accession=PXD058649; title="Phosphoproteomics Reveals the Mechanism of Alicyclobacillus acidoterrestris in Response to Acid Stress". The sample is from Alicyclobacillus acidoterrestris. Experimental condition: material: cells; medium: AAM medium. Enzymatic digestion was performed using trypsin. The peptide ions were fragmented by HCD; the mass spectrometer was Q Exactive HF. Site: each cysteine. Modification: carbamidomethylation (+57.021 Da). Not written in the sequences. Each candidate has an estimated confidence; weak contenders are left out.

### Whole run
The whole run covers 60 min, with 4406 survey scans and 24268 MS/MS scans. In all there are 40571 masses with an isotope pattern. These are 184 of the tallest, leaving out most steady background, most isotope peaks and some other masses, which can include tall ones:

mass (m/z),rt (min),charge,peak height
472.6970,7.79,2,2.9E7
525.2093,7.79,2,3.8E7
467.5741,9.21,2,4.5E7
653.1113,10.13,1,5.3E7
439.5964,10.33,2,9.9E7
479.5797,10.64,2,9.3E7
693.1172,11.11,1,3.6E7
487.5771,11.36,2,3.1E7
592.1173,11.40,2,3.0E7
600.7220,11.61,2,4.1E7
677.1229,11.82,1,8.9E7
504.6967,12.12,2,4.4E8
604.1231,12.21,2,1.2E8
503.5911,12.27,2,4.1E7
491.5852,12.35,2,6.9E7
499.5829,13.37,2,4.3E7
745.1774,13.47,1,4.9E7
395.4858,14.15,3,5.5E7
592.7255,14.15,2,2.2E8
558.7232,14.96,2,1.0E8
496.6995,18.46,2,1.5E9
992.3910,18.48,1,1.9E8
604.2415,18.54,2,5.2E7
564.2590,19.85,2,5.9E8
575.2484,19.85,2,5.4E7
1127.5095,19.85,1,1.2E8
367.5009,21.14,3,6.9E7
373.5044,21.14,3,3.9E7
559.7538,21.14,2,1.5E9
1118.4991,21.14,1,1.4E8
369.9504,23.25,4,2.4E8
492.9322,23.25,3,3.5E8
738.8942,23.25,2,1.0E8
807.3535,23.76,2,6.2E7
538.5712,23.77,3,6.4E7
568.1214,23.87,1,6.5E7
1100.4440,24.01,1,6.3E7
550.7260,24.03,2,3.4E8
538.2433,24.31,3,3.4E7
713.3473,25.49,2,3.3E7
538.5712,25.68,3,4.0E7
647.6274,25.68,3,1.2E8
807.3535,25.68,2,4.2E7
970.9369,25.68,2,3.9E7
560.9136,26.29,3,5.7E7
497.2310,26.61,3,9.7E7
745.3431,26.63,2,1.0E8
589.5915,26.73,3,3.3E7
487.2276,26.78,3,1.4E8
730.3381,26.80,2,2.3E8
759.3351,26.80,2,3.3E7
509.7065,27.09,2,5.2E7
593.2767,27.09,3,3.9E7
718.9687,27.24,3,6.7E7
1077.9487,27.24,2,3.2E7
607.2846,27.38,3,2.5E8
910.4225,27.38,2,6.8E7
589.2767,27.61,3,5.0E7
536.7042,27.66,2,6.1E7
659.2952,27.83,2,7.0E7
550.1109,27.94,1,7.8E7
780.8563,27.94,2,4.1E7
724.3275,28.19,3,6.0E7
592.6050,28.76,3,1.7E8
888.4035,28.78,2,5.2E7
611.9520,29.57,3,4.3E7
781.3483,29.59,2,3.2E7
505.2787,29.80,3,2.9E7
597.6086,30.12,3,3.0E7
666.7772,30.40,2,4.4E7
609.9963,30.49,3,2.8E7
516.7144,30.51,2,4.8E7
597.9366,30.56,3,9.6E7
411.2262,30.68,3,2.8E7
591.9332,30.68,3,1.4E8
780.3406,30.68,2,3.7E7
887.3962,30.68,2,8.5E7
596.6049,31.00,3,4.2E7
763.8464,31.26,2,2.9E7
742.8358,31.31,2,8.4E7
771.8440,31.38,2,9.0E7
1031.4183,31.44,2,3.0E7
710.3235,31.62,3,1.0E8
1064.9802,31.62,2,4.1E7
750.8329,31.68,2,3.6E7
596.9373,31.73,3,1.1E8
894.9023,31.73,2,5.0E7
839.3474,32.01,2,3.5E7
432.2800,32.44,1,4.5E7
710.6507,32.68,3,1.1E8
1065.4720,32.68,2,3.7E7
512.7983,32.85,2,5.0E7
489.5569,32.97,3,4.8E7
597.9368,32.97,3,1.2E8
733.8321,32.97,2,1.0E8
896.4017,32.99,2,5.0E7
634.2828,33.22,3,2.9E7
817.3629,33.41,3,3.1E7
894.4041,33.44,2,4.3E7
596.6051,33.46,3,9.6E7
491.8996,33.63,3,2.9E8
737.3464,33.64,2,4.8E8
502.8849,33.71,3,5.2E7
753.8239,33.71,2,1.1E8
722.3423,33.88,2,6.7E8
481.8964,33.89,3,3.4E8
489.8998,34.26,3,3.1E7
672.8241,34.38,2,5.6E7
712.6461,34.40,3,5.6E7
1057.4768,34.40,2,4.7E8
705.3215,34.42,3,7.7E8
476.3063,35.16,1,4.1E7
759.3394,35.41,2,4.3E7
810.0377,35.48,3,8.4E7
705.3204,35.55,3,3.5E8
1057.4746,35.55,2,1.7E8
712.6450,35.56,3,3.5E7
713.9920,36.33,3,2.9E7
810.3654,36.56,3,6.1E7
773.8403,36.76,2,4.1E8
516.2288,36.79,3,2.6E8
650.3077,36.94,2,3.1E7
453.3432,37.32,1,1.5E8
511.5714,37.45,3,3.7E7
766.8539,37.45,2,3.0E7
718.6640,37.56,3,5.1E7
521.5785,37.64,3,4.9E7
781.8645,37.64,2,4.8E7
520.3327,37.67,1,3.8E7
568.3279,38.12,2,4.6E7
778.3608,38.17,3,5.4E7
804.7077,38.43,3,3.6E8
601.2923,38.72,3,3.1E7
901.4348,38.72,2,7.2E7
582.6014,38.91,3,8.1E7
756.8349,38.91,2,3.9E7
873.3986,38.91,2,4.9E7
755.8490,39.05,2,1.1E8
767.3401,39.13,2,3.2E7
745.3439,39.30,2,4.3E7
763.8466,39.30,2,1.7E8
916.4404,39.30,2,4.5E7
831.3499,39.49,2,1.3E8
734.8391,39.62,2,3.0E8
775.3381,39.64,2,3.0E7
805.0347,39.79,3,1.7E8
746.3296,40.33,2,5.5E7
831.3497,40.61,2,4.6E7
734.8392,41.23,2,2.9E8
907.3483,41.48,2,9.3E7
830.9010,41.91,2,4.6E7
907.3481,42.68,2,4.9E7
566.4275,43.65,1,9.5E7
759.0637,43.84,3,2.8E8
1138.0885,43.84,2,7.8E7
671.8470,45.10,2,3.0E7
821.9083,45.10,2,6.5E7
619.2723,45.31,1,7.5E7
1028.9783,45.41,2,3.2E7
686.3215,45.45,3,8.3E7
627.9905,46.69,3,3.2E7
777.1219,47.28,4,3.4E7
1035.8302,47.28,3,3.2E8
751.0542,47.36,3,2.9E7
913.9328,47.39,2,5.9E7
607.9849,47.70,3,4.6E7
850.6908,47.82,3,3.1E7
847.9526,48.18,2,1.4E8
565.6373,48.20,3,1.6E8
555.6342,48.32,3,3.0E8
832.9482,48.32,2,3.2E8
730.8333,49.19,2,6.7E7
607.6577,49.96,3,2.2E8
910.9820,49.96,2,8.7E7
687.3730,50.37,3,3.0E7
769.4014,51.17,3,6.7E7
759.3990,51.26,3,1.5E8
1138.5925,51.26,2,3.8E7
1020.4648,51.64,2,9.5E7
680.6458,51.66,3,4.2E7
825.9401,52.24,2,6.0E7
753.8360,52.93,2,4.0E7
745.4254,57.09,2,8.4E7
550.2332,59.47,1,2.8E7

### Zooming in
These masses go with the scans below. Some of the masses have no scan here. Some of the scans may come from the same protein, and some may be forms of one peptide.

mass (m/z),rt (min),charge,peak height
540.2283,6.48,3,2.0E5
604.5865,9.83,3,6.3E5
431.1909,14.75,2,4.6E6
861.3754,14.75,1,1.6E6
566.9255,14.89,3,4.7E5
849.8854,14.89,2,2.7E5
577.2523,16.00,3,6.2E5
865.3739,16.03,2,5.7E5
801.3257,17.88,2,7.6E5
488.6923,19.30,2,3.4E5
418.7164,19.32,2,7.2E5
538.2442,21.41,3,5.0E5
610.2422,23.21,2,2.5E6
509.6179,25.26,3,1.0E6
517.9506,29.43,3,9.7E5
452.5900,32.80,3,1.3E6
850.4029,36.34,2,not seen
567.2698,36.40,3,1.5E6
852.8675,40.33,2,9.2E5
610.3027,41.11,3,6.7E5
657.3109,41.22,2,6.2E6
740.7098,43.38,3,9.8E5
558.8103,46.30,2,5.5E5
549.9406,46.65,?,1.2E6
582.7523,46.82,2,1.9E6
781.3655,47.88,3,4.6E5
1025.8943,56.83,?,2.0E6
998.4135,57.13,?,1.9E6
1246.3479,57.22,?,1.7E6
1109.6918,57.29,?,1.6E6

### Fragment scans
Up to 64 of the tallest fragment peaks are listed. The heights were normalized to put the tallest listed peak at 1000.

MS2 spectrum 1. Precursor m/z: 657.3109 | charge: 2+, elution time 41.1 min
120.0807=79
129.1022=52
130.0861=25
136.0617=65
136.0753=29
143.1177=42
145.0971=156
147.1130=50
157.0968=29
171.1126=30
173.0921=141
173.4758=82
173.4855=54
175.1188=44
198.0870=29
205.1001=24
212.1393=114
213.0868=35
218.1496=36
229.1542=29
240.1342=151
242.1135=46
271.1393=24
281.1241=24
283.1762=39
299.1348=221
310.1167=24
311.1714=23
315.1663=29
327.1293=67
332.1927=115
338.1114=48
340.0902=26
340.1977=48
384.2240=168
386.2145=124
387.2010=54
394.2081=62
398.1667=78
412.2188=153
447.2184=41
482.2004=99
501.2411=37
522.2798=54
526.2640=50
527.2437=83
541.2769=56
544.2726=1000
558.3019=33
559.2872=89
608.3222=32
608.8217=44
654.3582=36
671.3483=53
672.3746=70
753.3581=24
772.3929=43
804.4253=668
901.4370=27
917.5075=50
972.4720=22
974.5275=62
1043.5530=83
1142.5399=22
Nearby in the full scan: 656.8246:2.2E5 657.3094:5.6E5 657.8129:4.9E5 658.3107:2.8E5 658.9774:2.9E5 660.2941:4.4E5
Best match: TAS[+79.9663]GIFLPDNAK
Match probability: 0.99
Fragment assignments: 120.0807 is Imm-F, 129.1022 is y1-H2O, 130.0861 is y1-NH3, 143.1177 is GI-CO internal, 145.0971 is a2, 147.1130 is y1, 171.1126 is GI internal, 173.0921 is b2, 213.0868 is PD internal, 218.1496 is y2, 242.1135 is b3-H3PO4, 299.1348 is b4-H3PO4, 315.1663 is y3-NH3, 327.1293 is PDN internal, 332.1927 is y3, 338.1114 is S[+79.9663]GI internal, 340.0902 is b3, 398.1667 is PDNA internal, 412.2188 is b5-H3PO4, 447.2184 is y4, 522.2798 is y10-H3PO4++, 526.2640 is y5-H2O, 527.2437 is y5-NH3, 544.2726 is y5, 559.2872 is b6-H3PO4, 608.3222 is prec-H3PO4++, 608.8217 is prec-H3PO4++ iso1, 672.3746 is b7-H3PO4, 804.4253 is y7, 917.5075 is y8, 974.5275 is y9, 1043.5530 is y10-H3PO4

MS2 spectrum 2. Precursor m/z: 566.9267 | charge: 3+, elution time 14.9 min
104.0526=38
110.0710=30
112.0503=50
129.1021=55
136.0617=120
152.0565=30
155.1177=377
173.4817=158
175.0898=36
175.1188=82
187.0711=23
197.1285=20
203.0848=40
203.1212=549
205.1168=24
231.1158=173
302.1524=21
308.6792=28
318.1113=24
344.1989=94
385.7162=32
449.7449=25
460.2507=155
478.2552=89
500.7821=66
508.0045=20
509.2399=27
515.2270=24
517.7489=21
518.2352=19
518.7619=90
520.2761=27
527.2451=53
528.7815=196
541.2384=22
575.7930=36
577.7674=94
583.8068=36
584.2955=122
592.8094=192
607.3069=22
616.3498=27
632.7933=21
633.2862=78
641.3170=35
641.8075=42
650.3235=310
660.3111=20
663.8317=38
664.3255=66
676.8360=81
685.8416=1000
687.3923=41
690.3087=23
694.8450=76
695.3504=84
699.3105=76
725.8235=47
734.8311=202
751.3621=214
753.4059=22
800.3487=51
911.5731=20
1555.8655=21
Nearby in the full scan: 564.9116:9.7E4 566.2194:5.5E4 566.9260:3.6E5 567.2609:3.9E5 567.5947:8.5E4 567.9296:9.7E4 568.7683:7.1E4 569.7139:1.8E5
Best match: VMADQTGQT[+79.9663]ARPTSR
Match probability: 0.99
Fragment assignments: 104.0526 is Imm-M, 175.0898 is MA-CO internal, 175.1188 is y1, 187.0711 is AD internal, 203.0848 is MA internal, 203.1212 is a2, 231.1158 is b2, 302.1524 is b3, 308.6792 is y5++, 318.1113 is MAD internal, 344.1989 is y6++, 385.7162 is y7-H3PO4++, 449.7449 is y8-H3PO4++, 460.2507 is y4, 478.2552 is y9-H3PO4++, 518.2352 is y9-H2O++, 527.2451 is y9++, 528.7815 is y10-H3PO4++, 577.7674 is y10++, 592.8094 is y11-H3PO4++, 616.3498 is y5, 632.7933 is y11-H2O++, 633.2862 is y11-NH3++, 650.3235 is y12-H3PO4++, 685.8416 is y13-H3PO4++, 687.3923 is y6, 690.3087 is y12-H2O++, 699.3105 is y12++, 725.8235 is y13-H2O++, 734.8311 is y13++, 751.3621 is y14-H3PO4++, 800.3487 is y14++

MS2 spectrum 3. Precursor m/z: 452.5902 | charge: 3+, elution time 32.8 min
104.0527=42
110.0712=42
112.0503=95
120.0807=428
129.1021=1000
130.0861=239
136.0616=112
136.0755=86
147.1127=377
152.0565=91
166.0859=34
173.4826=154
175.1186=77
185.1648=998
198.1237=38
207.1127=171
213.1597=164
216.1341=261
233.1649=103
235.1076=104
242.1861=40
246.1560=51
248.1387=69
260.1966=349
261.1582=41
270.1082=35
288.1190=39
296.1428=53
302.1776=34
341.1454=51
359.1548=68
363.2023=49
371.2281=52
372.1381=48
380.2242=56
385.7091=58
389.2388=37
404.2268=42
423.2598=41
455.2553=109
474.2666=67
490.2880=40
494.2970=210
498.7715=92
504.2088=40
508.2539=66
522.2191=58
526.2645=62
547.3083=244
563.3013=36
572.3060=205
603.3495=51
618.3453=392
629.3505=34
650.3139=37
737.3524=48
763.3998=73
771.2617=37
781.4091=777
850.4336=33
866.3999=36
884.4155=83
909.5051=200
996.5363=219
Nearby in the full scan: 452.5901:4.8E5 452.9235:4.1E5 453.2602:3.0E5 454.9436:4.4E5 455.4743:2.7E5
Best match: VIFSKYAGTEIK
Match probability: 0.99
Fragment assignments: 120.0807 is Imm-F, 129.1021 is y1-H2O, 130.0861 is y1-NH3, 136.0755 is Imm-Y, 147.1127 is y1, 185.1648 is a2, 198.1237 is SK-H2O internal, 207.1127 is FS-CO internal, 213.1597 is b2, 216.1341 is SK internal, 233.1649 is IF-CO internal, 235.1076 is FS internal, 242.1861 is y2-H2O, 260.1966 is y2, 261.1582 is IF internal, 270.1082 is GTE-H2O internal, 288.1190 is GTE internal, 359.1548 is AGTE internal, 363.2023 is FSK internal, 371.2281 is y3-H2O, 389.2388 is y3, 455.2553 is y8++, 490.2880 is y4, 498.7715 is y9++, 526.2645 is FSKY internal, 547.3083 is y5, 563.3013 is y10-H2O++, 572.3060 is y10++, 618.3453 is y6, 763.3998 is y7-H2O, 781.4091 is y7, 909.5051 is y8, 996.5363 is y9

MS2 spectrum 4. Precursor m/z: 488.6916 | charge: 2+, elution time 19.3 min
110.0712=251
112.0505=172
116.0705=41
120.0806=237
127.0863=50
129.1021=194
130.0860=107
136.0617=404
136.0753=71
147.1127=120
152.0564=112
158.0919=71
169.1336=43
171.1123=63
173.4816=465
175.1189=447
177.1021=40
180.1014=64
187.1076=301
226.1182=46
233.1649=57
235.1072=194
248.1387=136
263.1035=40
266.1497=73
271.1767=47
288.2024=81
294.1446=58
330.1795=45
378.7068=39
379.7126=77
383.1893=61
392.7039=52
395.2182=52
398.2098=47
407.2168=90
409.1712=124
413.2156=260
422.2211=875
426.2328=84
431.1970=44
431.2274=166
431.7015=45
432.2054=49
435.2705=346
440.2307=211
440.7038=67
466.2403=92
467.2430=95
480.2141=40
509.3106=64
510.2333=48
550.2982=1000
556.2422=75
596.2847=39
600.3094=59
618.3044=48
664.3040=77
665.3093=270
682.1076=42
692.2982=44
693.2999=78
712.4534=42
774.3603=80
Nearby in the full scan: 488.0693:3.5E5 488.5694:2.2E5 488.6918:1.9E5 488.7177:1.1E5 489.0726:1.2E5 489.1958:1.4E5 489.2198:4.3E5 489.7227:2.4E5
Best match: none found

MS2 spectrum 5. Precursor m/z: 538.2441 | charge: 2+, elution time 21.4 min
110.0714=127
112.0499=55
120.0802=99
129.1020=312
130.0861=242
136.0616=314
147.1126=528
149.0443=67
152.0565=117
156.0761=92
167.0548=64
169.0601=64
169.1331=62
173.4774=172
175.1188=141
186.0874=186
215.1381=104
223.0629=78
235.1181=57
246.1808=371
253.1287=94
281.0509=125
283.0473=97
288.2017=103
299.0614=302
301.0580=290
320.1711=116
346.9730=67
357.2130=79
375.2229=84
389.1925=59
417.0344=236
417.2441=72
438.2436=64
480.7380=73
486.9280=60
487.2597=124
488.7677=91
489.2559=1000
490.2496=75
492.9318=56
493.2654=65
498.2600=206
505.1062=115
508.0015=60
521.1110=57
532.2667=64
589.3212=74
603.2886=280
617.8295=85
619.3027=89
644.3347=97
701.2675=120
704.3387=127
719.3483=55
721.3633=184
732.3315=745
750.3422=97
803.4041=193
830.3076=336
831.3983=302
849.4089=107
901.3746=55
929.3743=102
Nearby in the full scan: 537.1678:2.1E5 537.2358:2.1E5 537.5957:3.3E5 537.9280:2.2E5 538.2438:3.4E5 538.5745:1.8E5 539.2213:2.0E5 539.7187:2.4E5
Best match: RYS[+79.9663]VDEVK
Match probability: 0.99
Fragment assignments: 129.1020 is y1-H2O, 130.0861 is y1-NH3, 147.1126 is y1, 246.1808 is y2, 320.1711 is b2, 357.2130 is y3-H2O, 375.2229 is y3, 389.1925 is b3-H3PO4, 489.2559 is prec-H3PO4++, 490.2496 is y4, 589.3212 is y5, 603.2886 is b5-H3PO4, 701.2675 is b5, 732.3315 is b6-H3PO4, 830.3076 is b6, 831.3983 is b7-H3PO4, 901.3746 is y7-H2O, 929.3743 is b7

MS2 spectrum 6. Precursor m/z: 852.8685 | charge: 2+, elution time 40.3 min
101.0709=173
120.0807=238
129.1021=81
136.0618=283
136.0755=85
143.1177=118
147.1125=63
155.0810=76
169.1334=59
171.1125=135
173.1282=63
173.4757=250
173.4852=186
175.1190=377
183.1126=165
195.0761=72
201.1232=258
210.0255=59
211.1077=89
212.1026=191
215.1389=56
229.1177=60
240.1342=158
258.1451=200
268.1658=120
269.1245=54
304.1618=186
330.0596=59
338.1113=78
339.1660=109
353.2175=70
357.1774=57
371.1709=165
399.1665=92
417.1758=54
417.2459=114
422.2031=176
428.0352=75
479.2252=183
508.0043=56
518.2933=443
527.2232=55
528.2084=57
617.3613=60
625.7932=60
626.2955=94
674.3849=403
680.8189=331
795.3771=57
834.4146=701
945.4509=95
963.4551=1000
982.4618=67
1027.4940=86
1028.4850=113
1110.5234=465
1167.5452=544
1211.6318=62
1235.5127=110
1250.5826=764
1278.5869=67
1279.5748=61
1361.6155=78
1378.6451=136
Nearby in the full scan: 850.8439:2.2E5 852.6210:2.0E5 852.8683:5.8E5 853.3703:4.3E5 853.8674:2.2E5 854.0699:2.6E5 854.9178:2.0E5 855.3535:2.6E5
Best match: EVQT[+79.9663]GFECGVTLER
Match probability: 0.99
Fragment assignments: 101.0709 is Imm-Q, 120.0807 is Imm-F, 175.1190 is y1, 201.1232 is a2, 211.1077 is b2-H2O, 215.1389 is TL internal, 229.1177 is b2, 240.1342 is GVT-H2O internal, 258.1451 is GVT internal, 304.1618 is y2, 339.1660 is b3-H2O, 357.1774 is b3, 417.2459 is y3, 518.2933 is y4, 617.3613 is y5, 625.7932 is y11-H3PO4++, 674.3849 is y6, 834.4146 is y7, 945.4509 is y8-H2O, 963.4551 is y8, 1110.5234 is y9, 1167.5452 is y10, 1250.5826 is y11-H3PO4, 1378.6451 is y12-H3PO4

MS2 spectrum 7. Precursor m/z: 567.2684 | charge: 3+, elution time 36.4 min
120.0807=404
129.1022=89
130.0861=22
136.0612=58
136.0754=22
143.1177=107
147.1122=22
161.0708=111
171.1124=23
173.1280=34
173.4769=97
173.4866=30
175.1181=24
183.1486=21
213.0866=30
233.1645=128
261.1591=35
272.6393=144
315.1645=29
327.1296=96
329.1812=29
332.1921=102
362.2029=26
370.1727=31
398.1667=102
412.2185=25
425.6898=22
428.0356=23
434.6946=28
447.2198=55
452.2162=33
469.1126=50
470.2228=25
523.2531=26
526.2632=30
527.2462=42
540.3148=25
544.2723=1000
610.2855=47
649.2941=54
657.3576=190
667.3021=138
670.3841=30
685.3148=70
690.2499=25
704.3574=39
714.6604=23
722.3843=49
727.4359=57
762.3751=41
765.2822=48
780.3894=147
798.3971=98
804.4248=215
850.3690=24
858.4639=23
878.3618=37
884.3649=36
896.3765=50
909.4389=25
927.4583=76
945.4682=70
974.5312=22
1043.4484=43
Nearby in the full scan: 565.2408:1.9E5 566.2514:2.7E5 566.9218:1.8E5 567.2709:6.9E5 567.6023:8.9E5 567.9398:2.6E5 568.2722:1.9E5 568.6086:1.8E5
Relative to scan 1, this peptide measures about 386.18 Da heavier. The peaks in common include scan 1's y1, y3, y4, y5, y7 and y9.
Best match: EEKT[+79.9663]ASGIFLPDNAK
Match probability: 0.65
Close rivals: EEKTAS[+79.9663]GIFLPDNAK 0.30
Same sequence; the site is what is uncertain.
Fragment assignments under the best match: 120.0807 is Imm-F, 129.1022 is y1-H2O, 130.0861 is y1-NH3, 143.1177 is GI-CO internal, 147.1122 is y1, 171.1124 is GI internal, 213.0866 is PD internal, 233.1645 is IF-CO internal, 261.1591 is IF internal, 272.6393 is y5++, 315.1645 is y3-NH3, 327.1296 is PDN internal, 329.1812 is y6++, 332.1921 is y3, 398.1667 is PDNA internal, 447.2198 is y4, 470.2228 is b4-H3PO4, 526.2632 is y5-H2O, 527.2462 is y5-NH3, 544.2723 is y5, 657.3576 is y6, 685.3148 is b7-H3PO4, 765.2822 is b7-H2O, 798.3971 is b8-H3PO4, 804.4248 is y7, 878.3618 is b8-H2O, 896.3765 is b8, 945.4682 is b9-H3PO4, 974.5312 is y9, 1043.4484 is b9

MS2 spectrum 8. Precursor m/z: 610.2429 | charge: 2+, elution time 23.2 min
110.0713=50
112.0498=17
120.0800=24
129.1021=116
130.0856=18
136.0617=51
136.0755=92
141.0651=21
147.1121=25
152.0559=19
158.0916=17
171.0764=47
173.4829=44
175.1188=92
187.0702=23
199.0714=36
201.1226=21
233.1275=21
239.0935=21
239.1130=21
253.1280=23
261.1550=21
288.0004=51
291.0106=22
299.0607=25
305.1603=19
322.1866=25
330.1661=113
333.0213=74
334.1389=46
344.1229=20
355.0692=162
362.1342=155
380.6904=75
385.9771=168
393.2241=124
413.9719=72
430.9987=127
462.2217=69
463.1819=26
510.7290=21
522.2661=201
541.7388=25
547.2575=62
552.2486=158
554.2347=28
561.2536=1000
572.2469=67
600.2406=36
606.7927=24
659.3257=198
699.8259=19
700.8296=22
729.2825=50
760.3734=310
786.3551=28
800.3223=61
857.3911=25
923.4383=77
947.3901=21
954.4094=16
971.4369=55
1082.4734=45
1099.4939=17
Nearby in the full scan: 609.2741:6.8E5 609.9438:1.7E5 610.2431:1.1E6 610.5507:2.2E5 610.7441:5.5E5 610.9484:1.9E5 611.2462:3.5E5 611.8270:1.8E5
Best match: S[+79.9663]EYTHEAFR
Match probability: 0.99
Fragment assignments: 110.0713 is Imm-H, 120.0800 is Imm-F, 136.0755 is Imm-Y, 158.0916 is y1-NH3, 175.1188 is y1, 199.0714 is b2-H3PO4, 239.1130 is TH internal, 305.1603 is y2-NH3, 322.1866 is y2, 330.1661 is y5++, 362.1342 is b3-H3PO4, 380.6904 is y6++, 393.2241 is y3, 462.2217 is y7++, 463.1819 is b4-H3PO4, 522.2661 is y4, 561.2536 is prec-H3PO4++, 600.2406 is b5-H3PO4, 659.3257 is y5, 729.2825 is b6-H3PO4, 760.3734 is y6, 800.3223 is b7-H3PO4, 923.4383 is y7, 947.3901 is b8-H3PO4

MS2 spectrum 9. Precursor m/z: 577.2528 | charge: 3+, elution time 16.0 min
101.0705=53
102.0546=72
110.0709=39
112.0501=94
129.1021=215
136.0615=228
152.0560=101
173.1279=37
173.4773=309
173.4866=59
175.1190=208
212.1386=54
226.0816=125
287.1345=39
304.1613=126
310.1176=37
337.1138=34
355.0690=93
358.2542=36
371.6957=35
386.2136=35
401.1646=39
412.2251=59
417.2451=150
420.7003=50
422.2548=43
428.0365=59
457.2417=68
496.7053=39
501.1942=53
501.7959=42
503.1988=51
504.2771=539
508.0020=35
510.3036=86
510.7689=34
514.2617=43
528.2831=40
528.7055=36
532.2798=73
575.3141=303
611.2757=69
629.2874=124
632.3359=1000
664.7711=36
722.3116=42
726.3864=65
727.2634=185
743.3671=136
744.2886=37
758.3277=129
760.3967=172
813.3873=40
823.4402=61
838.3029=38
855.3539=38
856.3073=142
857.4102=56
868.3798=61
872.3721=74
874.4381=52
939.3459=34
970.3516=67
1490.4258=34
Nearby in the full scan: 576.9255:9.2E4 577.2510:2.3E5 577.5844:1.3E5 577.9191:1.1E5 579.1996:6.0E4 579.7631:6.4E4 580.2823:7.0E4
Best match: KT[+79.9663]SGTGDENQGASLER
Match probability: 0.65
Close rivals: KTSGT[+79.9663]GDENQGASLER 0.15; KTS[+79.9663]GTGDENQGASLER 0.15
Same sequence; the site is what is uncertain.
Fragment assignments under the best match: 101.0705 is Imm-Q, 102.0546 is Imm-E, 175.1190 is y1, 212.1386 is b2-H3PO4, 287.1345 is y2-NH3, 304.1613 is y2, 310.1176 is b2, 371.6957 is y7-H2O++, 417.2451 is y3, 457.2417 is b5-H3PO4, 504.2771 is y4, 514.2617 is b6-H3PO4, 575.3141 is y5, 629.2874 is b7-H3PO4, 632.3359 is y6, 727.2634 is b7, 743.3671 is y7-NH3, 758.3277 is b8-H3PO4, 760.3967 is y7, 838.3029 is b8-H2O, 856.3073 is b8, 857.4102 is y8-NH3, 872.3721 is b9-H3PO4, 874.4381 is y8, 970.3516 is b9

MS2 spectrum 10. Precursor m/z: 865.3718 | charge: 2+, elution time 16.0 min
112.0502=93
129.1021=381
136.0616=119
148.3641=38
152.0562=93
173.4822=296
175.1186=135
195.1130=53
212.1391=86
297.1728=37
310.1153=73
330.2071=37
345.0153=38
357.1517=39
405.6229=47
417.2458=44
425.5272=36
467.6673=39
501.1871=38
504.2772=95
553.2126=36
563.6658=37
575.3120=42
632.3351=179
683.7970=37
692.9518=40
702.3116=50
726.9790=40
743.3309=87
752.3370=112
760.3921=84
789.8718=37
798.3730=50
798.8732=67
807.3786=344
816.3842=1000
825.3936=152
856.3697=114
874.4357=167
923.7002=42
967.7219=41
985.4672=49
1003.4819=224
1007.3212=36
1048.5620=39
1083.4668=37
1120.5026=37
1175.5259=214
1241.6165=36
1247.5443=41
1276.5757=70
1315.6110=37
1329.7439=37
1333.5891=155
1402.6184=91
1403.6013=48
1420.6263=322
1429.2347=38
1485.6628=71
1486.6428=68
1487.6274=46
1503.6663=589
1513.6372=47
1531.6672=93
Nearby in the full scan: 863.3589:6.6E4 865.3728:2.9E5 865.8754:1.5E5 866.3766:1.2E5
Best match: KT[+79.9663]SGTGDENQGASLER
Match probability: 0.60
Close rivals: KTS[+79.9663]GTGDENQGASLER 0.40
Same sequence; the site is what is uncertain.
Fragment assignments under the best match: 175.1186 is y1, 212.1391 is b2-H3PO4, 310.1153 is b2, 417.2458 is y3, 504.2772 is y4, 575.3120 is y5, 632.3351 is y6, 752.3370 is y15-H3PO4++, 760.3921 is y7, 816.3842 is prec-H3PO4++, 856.3697 is prec-H2O++, 874.4357 is y8, 985.4672 is y9-H2O, 1003.4819 is y9, 1175.5259 is y11, 1276.5757 is y12, 1333.5891 is y13, 1402.6184 is y14-H2O, 1403.6013 is y14-NH3, 1420.6263 is y14, 1503.6663 is y15-H3PO4

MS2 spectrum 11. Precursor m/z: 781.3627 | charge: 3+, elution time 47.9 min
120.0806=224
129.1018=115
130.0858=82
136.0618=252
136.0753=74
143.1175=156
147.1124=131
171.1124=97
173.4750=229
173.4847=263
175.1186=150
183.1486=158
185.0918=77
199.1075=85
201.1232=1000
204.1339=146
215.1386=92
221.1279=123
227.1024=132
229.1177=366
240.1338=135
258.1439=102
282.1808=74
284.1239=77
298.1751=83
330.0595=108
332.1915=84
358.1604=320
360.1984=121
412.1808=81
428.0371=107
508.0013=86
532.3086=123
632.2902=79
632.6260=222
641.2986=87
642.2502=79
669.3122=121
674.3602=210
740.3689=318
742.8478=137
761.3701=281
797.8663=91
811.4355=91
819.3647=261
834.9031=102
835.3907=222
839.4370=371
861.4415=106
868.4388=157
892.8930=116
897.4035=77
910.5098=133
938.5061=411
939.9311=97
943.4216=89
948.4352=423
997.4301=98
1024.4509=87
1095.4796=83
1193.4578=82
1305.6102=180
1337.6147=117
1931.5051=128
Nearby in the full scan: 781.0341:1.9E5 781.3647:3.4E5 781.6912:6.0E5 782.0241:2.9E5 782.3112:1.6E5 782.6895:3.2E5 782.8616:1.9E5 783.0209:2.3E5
Best match: RPGTDNVVVPIAMEFS[+79.9663]QSADK as its M+1 isotope
Match probability: 0.50
Close rivals: RPGTDNVVVPIAMEFSQS[+79.9663]ADK as its M+1 isotope 0.35
Same sequence; the site is what is uncertain.
Fragment assignments under the best match: 120.0806 is Imm-F, 129.1018 is y1-H2O, 130.0858 is y1-NH3, 147.1124 is y1, 282.1808 is PIA internal, 641.2986 is b6, 740.3689 is b7, 839.4370 is b8, 897.4035 is b16++, 910.5098 is a9, 938.5061 is b9, 1024.4509 is y9-H3PO4, 1095.4796 is y10-H3PO4, 1193.4578 is y10, 1305.6102 is y12-H3PO4

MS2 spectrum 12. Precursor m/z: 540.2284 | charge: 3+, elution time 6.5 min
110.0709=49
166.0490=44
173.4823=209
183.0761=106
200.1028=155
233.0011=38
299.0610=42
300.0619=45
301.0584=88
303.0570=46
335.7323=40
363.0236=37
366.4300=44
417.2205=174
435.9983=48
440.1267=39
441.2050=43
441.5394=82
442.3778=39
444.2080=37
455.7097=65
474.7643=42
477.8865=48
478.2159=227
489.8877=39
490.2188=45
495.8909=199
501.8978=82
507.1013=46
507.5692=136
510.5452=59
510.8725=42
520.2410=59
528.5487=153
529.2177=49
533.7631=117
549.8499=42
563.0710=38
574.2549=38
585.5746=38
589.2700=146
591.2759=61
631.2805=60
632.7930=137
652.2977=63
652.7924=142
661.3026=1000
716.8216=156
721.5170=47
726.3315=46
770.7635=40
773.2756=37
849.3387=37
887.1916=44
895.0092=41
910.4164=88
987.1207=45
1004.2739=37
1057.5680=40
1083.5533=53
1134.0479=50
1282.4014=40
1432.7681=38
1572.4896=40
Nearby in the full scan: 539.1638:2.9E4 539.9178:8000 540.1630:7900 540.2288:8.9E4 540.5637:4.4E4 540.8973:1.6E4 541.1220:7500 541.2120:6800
Best match: AQGT[+79.9663]DRPSHGDGQGR
Match probability: 0.99
Fragment assignments: 110.0709 is Imm-H, 183.0761 is b2-NH3, 200.1028 is b2, 417.2205 is y4, 455.7097 is y9++, 507.5692 is prec-H3PO4+++, 533.7631 is y10++, 589.2700 is y6, 591.2759 is y11++, 632.7930 is y12-H3PO4++, 661.3026 is y13-H3PO4++, 726.3315 is y7, 910.4164 is y9

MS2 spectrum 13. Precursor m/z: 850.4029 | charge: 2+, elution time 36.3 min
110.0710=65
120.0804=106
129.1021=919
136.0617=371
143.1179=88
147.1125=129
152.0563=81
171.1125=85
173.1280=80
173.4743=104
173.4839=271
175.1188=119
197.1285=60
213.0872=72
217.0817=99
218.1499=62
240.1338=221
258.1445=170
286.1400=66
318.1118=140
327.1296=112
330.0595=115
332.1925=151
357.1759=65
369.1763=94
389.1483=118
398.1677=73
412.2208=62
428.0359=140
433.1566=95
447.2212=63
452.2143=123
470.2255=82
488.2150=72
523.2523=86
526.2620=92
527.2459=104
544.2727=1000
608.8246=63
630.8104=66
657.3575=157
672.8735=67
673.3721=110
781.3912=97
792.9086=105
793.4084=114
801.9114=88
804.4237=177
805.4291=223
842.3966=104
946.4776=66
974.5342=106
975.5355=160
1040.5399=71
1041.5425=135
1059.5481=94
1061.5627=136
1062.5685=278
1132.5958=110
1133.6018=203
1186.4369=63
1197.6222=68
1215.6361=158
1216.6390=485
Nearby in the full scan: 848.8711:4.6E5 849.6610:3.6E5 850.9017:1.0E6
Against scan 1, the neutral mass is about 386.18 Da heavier. Recurring here: that scan's y1, y2, y3, y4, y5, y7 and y9.
Best match: EEKT[+79.9663]ASGIFLPDNAK
Match probability: 0.95
Fragment assignments: 120.0804 is Imm-F, 129.1021 is y1-H2O, 147.1125 is y1, 218.1499 is y2, 240.1338 is SGI-H2O internal, 258.1445 is SGI internal, 327.1296 is PDN internal, 332.1925 is y3, 369.1763 is b3-H2O, 398.1677 is PDNA internal, 447.2212 is y4, 470.2255 is b4-H3PO4, 526.2620 is y5-H2O, 527.2459 is y5-NH3, 544.2727 is y5, 657.3575 is y6, 804.4237 is y7, 974.5342 is y9, 1061.5627 is y10, 1132.5958 is y11, 1215.6361 is y12-H3PO4

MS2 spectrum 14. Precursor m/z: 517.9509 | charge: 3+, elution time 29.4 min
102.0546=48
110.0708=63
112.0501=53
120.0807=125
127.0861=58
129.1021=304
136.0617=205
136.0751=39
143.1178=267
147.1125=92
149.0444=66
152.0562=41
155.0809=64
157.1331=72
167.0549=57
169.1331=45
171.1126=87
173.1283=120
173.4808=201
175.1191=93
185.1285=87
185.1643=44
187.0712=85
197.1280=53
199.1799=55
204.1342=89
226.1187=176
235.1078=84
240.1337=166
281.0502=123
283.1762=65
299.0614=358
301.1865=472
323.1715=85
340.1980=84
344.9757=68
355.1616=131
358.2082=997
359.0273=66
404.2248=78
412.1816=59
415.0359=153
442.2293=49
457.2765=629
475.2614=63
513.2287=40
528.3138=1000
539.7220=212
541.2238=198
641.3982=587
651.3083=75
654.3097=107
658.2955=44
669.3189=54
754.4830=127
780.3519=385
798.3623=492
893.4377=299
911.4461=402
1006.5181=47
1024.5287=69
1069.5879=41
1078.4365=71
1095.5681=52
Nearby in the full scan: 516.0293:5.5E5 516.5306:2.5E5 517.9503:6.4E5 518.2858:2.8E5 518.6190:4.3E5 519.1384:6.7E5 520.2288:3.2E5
Best match: EKPQEGEILAVGPGK
Match probability: 0.99
Fragment assignments: 102.0546 is a1, 127.0861 is GP-CO internal, 129.1021 is y1-H2O, 143.1178 is AV-CO internal, 147.1125 is y1, 155.0809 is GP internal, 157.1331 is LA-CO internal, 171.1126 is AV internal, 185.1285 is LA internal, 187.0712 is EG internal, 204.1342 is y2, 226.1187 is PQ internal, 240.1337 is b2-H2O, 283.1762 is y3-H2O, 301.1865 is y3, 340.1980 is y4-H2O, 355.1616 is PQE internal, 358.2082 is y4, 412.1816 is PQEG internal, 457.2765 is y5, 528.3138 is y6, 541.2238 is PQEGE internal, 641.3982 is y7, 651.3083 is b6-H2O, 654.3097 is PQEGEI internal, 669.3189 is b6, 754.4830 is y8, 780.3519 is b7-H2O, 798.3623 is b7, 893.4377 is b8-H2O, 911.4461 is b8, 1006.5181 is b9-H2O, 1024.5287 is b9, 1069.5879 is y11, 1095.5681 is b10

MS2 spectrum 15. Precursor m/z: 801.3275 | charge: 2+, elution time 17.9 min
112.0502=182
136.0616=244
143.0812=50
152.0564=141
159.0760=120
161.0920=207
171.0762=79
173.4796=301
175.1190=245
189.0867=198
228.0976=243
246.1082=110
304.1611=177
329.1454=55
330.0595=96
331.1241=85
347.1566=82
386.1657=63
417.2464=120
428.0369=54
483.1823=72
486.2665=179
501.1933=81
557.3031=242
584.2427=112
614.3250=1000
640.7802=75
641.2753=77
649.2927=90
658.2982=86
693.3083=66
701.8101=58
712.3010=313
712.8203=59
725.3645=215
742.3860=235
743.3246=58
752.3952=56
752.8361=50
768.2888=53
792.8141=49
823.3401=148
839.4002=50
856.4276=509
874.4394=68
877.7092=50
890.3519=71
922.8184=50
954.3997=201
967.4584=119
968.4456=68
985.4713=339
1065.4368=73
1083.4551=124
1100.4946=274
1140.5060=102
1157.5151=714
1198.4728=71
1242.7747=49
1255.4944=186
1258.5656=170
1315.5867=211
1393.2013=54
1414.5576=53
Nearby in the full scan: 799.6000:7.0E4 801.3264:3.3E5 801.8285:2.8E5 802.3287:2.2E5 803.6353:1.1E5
Best match: TSGTGDENQGAS[+79.9663]LER
Match probability: 0.99
Fragment assignments: 159.0760 is GT internal, 161.0920 is a2, 171.0762 is b2-H2O, 175.1190 is y1, 189.0867 is b2, 228.0976 is b3-H2O, 246.1082 is b3, 304.1611 is y2, 329.1454 is b4-H2O, 331.1241 is GTGD internal, 347.1566 is b4, 386.1657 is b5-H2O, 417.2464 is y3, 486.2665 is y4-H3PO4, 501.1933 is b6-H2O, 557.3031 is y5-H3PO4, 584.2427 is y4, 614.3250 is y6-H3PO4, 658.2982 is y13-H3PO4++, 701.8101 is y14-H3PO4++, 712.3010 is y6, 742.3860 is y7-H3PO4, 792.8141 is prec-NH3++, 823.3401 is y7-NH3, 856.4276 is y8-H3PO4, 890.3519 is b9, 954.3997 is y8, 985.4713 is y9-H3PO4, 1065.4368 is y9-H2O, 1083.4551 is y9, 1100.4946 is y10-H3PO4, 1157.5151 is y11-H3PO4, 1198.4728 is y10, 1255.4944 is y11, 1258.5656 is y12-H3PO4, 1315.5867 is y13-H3PO4

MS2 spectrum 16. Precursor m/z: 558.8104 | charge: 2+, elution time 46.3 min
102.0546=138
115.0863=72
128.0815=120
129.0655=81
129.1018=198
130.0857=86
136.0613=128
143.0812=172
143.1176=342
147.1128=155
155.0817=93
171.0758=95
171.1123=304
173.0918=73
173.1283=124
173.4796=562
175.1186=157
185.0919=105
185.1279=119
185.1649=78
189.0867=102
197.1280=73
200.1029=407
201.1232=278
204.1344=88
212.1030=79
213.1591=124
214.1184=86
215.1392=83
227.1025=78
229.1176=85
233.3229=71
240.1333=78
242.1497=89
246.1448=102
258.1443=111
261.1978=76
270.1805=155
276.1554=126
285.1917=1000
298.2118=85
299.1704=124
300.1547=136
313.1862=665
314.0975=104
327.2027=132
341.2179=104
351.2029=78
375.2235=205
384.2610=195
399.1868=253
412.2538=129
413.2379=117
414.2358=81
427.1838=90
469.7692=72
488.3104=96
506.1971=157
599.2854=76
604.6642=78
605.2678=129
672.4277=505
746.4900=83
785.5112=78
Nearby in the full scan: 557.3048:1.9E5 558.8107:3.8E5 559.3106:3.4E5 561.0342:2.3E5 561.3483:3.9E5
Best match: ESDILAIVEK
Match probability: 0.95
Fragment assignments: 102.0546 is a1, 129.1018 is y1-H2O, 130.0857 is y1-NH3, 147.1128 is y1, 189.0867 is a2, 258.1443 is y2-H2O, 276.1554 is y2, 314.0975 is b3-H2O, 375.2235 is y3, 427.1838 is b4-H2O, 488.3104 is y4, 672.4277 is y6, 785.5112 is y7

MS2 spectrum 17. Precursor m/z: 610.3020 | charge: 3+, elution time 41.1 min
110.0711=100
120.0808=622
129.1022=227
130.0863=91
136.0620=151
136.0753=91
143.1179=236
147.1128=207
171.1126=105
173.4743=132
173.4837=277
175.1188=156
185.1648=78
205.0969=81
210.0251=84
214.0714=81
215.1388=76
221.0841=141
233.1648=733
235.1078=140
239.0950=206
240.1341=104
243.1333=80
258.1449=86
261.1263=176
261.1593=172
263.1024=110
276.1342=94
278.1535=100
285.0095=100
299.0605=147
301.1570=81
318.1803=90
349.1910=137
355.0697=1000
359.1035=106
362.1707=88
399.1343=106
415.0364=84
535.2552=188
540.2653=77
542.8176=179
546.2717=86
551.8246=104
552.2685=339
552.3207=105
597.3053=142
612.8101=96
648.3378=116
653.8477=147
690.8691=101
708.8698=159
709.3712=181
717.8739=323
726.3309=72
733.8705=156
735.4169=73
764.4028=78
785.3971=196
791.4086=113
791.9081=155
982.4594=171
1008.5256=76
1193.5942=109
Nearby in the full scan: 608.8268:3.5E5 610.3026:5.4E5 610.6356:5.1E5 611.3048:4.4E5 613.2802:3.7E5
Best match: DFVLELEQKADHGGNR as its M+1 isotope
Match probability: 0.75
Fragment assignments: 110.0711 is Imm-H, 120.0808 is Imm-F, 175.1188 is y1, 235.1078 is a2, 263.1024 is b2, 362.1707 is b3, 540.2653 is y5, 612.8101 is y11++, 726.3309 is y7, 733.8705 is y13++

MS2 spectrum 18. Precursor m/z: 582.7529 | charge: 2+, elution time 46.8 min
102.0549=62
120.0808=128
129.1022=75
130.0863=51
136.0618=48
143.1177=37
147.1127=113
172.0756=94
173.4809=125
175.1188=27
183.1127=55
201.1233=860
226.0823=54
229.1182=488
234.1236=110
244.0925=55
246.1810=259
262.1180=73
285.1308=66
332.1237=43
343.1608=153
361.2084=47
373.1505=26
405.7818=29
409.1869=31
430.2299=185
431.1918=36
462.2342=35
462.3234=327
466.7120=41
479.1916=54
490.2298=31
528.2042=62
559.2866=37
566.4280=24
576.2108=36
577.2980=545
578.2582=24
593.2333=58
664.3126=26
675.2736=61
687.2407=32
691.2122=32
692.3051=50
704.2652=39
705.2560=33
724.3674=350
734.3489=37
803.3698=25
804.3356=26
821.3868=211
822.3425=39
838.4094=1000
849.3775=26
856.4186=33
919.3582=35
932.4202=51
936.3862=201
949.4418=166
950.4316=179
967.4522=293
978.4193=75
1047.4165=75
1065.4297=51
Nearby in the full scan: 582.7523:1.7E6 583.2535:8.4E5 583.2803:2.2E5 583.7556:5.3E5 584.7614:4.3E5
Best match: VENFFS[+79.9663]DVK
Match probability: 0.99
Fragment assignments: 102.0549 is Imm-E, 120.0808 is Imm-F, 129.1022 is y1-H2O, 130.0863 is y1-NH3, 147.1127 is y1, 201.1233 is a2, 226.0823 is EN-H2O internal, 229.1182 is b2, 234.1236 is NF-CO internal, 244.0925 is EN internal, 246.1810 is y2, 262.1180 is NF internal, 343.1608 is b3, 361.2084 is y3, 409.1869 is NFF internal, 430.2299 is y4-H3PO4, 462.2342 is a4, 490.2298 is b4, 528.2042 is y4, 577.2980 is y5-H3PO4, 675.2736 is y5, 724.3674 is y6-H3PO4, 804.3356 is y6-H2O, 822.3425 is y6, 838.4094 is y7-H3PO4, 919.3582 is y7-NH3, 936.3862 is y7, 967.4522 is y8-H3PO4, 1047.4165 is y8-H2O, 1065.4297 is y8

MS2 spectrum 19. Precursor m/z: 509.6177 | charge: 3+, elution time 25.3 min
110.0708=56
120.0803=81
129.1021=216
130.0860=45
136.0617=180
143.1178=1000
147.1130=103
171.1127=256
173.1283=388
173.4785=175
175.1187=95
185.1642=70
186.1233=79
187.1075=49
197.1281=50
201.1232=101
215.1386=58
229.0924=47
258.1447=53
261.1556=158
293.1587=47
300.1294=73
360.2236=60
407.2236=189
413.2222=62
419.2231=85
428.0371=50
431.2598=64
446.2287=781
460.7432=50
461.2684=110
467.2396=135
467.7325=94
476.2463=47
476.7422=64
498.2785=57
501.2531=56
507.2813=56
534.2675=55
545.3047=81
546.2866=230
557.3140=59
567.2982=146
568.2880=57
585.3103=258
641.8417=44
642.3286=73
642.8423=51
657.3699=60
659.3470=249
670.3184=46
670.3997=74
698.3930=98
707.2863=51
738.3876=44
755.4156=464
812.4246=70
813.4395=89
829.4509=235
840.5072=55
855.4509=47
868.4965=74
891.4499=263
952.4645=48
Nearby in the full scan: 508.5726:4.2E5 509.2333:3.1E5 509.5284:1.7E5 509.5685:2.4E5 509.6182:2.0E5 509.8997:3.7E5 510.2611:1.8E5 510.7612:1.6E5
Best match: NVRQSLGLNNAVNK
Match probability: 0.99
Fragment assignments: 129.1021 is y1-H2O, 130.0860 is y1-NH3, 147.1130 is y1, 186.1233 is a2, 258.1447 is SLG internal, 261.1556 is y2, 293.1587 is b5++, 300.1294 is NNA internal, 360.2236 is y3, 431.2598 is y4, 498.2785 is b4, 545.3047 is y5, 557.3140 is a5, 567.2982 is b5-H2O, 568.2880 is b5-NH3, 585.3103 is b5, 657.3699 is y12++, 659.3470 is y6, 670.3997 is a6, 698.3930 is b6, 738.3876 is b7-NH3, 755.4156 is b7, 812.4246 is y8-NH3, 829.4509 is y8, 840.5072 is a8, 868.4965 is b8

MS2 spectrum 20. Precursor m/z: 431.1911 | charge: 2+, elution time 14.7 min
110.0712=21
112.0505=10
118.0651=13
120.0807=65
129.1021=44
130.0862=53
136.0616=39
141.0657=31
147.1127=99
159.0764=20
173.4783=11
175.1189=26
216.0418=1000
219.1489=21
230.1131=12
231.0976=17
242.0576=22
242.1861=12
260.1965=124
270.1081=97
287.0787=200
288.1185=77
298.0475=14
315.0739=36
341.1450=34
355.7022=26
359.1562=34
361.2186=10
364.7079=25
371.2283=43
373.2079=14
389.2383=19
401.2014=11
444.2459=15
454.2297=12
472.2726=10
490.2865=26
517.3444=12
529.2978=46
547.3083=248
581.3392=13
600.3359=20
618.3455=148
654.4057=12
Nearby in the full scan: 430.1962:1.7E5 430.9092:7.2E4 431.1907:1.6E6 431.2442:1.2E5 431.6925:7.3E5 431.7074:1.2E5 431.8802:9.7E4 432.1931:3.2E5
Compared with scan 3, this peptide measures about 494.38 Da lighter. Recurring here: scan 3's y1, y2, y3, y4, y5 and y6.
Best match: Y[+79.9663]AGTEIK
Match probability: 0.99
Fragment assignments: 129.1021 is y1-H2O, 130.0862 is y1-NH3, 141.0657 is GT-H2O internal, 147.1127 is y1, 159.0764 is GT internal, 216.0418 is a1, 230.1131 is AGT internal, 231.0976 is TE internal, 242.1861 is y2-H2O, 260.1965 is y2, 270.1081 is GTE-H2O internal, 287.0787 is a2, 288.1185 is GTE internal, 315.0739 is b2, 359.1562 is AGTE internal, 371.2283 is y3-H2O, 389.2383 is y3, 401.2014 is GTEI internal, 472.2726 is y4-H2O, 490.2865 is y4, 529.2978 is y5-H2O, 547.3083 is y5, 600.3359 is y6-H2O, 618.3455 is y6

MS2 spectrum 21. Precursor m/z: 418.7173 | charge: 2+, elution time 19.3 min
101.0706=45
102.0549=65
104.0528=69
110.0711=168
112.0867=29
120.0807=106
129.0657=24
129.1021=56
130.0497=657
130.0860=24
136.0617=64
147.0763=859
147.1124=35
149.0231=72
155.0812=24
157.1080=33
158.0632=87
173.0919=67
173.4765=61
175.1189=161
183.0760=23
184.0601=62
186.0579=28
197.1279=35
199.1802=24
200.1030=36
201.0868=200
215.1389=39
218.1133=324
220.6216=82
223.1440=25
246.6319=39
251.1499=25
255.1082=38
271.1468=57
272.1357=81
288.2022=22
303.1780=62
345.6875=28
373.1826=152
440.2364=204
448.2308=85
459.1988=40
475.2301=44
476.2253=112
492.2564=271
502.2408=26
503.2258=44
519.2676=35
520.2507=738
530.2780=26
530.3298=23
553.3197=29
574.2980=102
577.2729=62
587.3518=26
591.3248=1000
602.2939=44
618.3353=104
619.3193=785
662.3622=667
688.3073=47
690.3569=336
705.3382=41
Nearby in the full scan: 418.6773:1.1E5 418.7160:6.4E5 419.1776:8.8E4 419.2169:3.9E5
Best match: RDTFVAQ
Match probability: 0.98
Fragment assignments: 101.0706 is Imm-Q, 112.0867 is Imm-R-NH3, 120.0807 is Imm-F, 129.0657 is y1-H2O, 130.0497 is y1-NH3, 147.0763 is y1, 200.1030 is y2-H2O, 201.0868 is y2-NH3, 218.1133 is y2, 255.1082 is b2-NH3, 272.1357 is b2, 373.1826 is b3, 492.2564 is a4, 502.2408 is b4-H2O, 503.2258 is b4-NH3, 520.2507 is b4, 591.3248 is a5, 602.2939 is b5-NH3, 619.3193 is b5, 662.3622 is a6, 690.3569 is b6

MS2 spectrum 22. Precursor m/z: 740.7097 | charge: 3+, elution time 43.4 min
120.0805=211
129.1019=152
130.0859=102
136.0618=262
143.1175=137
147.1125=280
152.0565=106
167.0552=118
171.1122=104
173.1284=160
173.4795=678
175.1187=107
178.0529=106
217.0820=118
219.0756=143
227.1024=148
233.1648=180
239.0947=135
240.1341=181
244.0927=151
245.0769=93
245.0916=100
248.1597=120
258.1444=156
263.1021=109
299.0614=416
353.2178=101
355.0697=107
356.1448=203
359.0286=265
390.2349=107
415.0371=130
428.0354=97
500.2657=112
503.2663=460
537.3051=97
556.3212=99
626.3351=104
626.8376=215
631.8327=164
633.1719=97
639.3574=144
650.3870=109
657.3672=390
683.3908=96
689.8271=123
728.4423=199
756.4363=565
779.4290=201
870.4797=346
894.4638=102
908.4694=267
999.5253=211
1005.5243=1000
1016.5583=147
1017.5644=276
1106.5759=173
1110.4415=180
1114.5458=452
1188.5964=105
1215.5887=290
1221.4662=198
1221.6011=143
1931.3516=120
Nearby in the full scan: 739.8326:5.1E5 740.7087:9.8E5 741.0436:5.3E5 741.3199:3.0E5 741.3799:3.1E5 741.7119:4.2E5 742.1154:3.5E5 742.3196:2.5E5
Best match: GIRGATTVNEDTPEEIFAATK
Match probability: 0.99
Fragment assignments: 120.0805 is Imm-F, 129.1019 is y1-H2O, 130.0859 is y1-NH3, 143.1175 is a2, 147.1125 is y1, 171.1122 is b2, 217.0820 is DT internal, 227.1024 is PE internal, 244.0927 is NE internal, 245.0769 is ED internal, 248.1597 is y2, 356.1448 is PEE internal, 390.2349 is y4, 500.2657 is b10++, 503.2663 is y9++, 537.3051 is y5, 556.3212 is b6, 639.3574 is b7-H2O, 650.3870 is y6, 657.3672 is b7, 728.4423 is a8, 756.4363 is b8, 779.4290 is y7, 870.4797 is b9, 908.4694 is y8, 999.5253 is b10, 1005.5243 is y9, 1106.5759 is y10, 1114.5458 is b11, 1215.5887 is b12, 1221.6011 is y11

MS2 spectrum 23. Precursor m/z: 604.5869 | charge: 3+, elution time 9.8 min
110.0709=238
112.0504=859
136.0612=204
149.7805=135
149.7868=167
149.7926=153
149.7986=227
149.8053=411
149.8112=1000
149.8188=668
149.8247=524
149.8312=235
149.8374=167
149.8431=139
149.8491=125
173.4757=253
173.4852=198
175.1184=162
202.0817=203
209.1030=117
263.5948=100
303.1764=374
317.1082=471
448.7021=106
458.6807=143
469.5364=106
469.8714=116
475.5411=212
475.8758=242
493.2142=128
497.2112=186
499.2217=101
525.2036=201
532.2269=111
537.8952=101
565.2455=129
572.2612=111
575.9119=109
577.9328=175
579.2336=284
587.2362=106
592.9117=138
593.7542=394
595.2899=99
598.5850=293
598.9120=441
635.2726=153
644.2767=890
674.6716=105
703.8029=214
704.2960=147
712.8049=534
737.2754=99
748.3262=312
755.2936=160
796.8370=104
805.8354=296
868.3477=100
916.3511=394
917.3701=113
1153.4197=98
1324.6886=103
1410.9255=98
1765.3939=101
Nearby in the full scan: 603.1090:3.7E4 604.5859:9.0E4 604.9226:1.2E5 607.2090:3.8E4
Best match: SNDAHTGGRPSY[+79.9663]GEQR
Match probability: 0.99
Fragment assignments: 110.0709 is Imm-H, 175.1184 is y1, 202.0817 is b2, 209.1030 is AH internal, 303.1764 is y2, 317.1082 is b3, 448.7021 is b9++, 458.6807 is y7++, 497.2112 is a5, 499.2217 is y13+++, 525.2036 is b5, 532.2269 is b11-NH3++, 565.2455 is y9++, 593.7542 is y10++, 598.5850 is prec-H2O+++, 598.9120 is prec-NH3+++, 635.2726 is y11-H2O++, 644.2767 is y11++, 703.8029 is y12-H2O++, 704.2960 is y12-NH3++, 712.8049 is y12++, 748.3262 is y13++, 755.2936 is b14++, 796.8370 is y14-H2O++, 805.8354 is y14++, 916.3511 is y7

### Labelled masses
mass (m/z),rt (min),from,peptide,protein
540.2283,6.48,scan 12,AQGT[+79.9663]DRPSHGDGQGR,infB
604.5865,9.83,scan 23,SNDAHTGGRPSY[+79.9663]GEQR,infB
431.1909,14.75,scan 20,Y[+79.9663]AGTEIK,groES
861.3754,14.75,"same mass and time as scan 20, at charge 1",Y[+79.9663]AGTEIK,groES
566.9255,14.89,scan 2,VMADQTGQT[+79.9663]ARPTSR,infB
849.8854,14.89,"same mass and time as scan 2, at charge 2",VMADQTGQT[+79.9663]ARPTSR,infB
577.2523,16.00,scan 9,KT[+79.9663]SGTGDENQGASLER (site uncertain),infB
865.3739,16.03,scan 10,KT[+79.9663]SGTGDENQGASLER (site uncertain),infB
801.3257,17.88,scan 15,TSGTGDENQGAS[+79.9663]LER,infB
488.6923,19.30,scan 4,unknown,-
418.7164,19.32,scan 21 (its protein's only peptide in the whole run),RDTFVAQ,ABC-F family ATPase (T0BSH3) (rests on one peptide)
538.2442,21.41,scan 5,RYS[+79.9663]VDEVK,zwf
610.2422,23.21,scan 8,S[+79.9663]EYTHEAFR,zwf
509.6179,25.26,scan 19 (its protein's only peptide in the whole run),NVRQSLGLNNAVNK,AIPR family protein (T0D786) (rests on one peptide)
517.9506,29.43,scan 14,EKPQEGEILAVGPGK,groES
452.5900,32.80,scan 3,VIFSKYAGTEIK,groES
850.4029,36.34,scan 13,EEKT[+79.9663]ASGIFLPDNAK,groES
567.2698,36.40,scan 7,EEKT[+79.9663]ASGIFLPDNAK (site uncertain),groES
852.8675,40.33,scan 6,EVQT[+79.9663]GFECGVTLER,infB
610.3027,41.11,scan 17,DFVLELEQKADHGGNR as its M+1 isotope (uncertain),"zwf, if the peptide is right"
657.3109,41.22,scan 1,TAS[+79.9663]GIFLPDNAK,groES
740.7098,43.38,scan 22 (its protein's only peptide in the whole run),GIRGATTVNEDTPEEIFAATK,aroH (rests on one peptide)
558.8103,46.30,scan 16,ESDILAIVEK,groES
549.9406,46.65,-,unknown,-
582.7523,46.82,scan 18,VENFFS[+79.9663]DVK,infB
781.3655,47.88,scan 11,RPGTDNVVVPIAMEFS[+79.9663]QSADK as its M+1 isotope (site uncertain),zwf
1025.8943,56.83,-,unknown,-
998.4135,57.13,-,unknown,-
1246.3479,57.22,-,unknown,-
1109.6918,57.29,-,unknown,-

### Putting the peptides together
- Scans 1, 3, 7, 13, 14, 16 and 20: 6 peptides of Co-chaperonin GroES (groES, T0BUU2). These scans cover residues 17-46, 63-74 and 85-94 of its 94 residues.
- Scans 2, 6, 9, 10, 12, 15, 18 and 23: 7 peptides of Translation initiation factor IF-2 (infB, T0BQC8). These scans cover residues 46-54, 90-105, 108-122, 144-159, 171-185 and 903-916 of its 937 residues.
- Scans 5, 8 and 11: 3 peptides of Glucose-6-phosphate 1-dehydrogenase (zwf, T0D0L5). These scans cover residues 53-61, 283-290 and 400-420 of its 518 residues. Scan 17 may belong here too.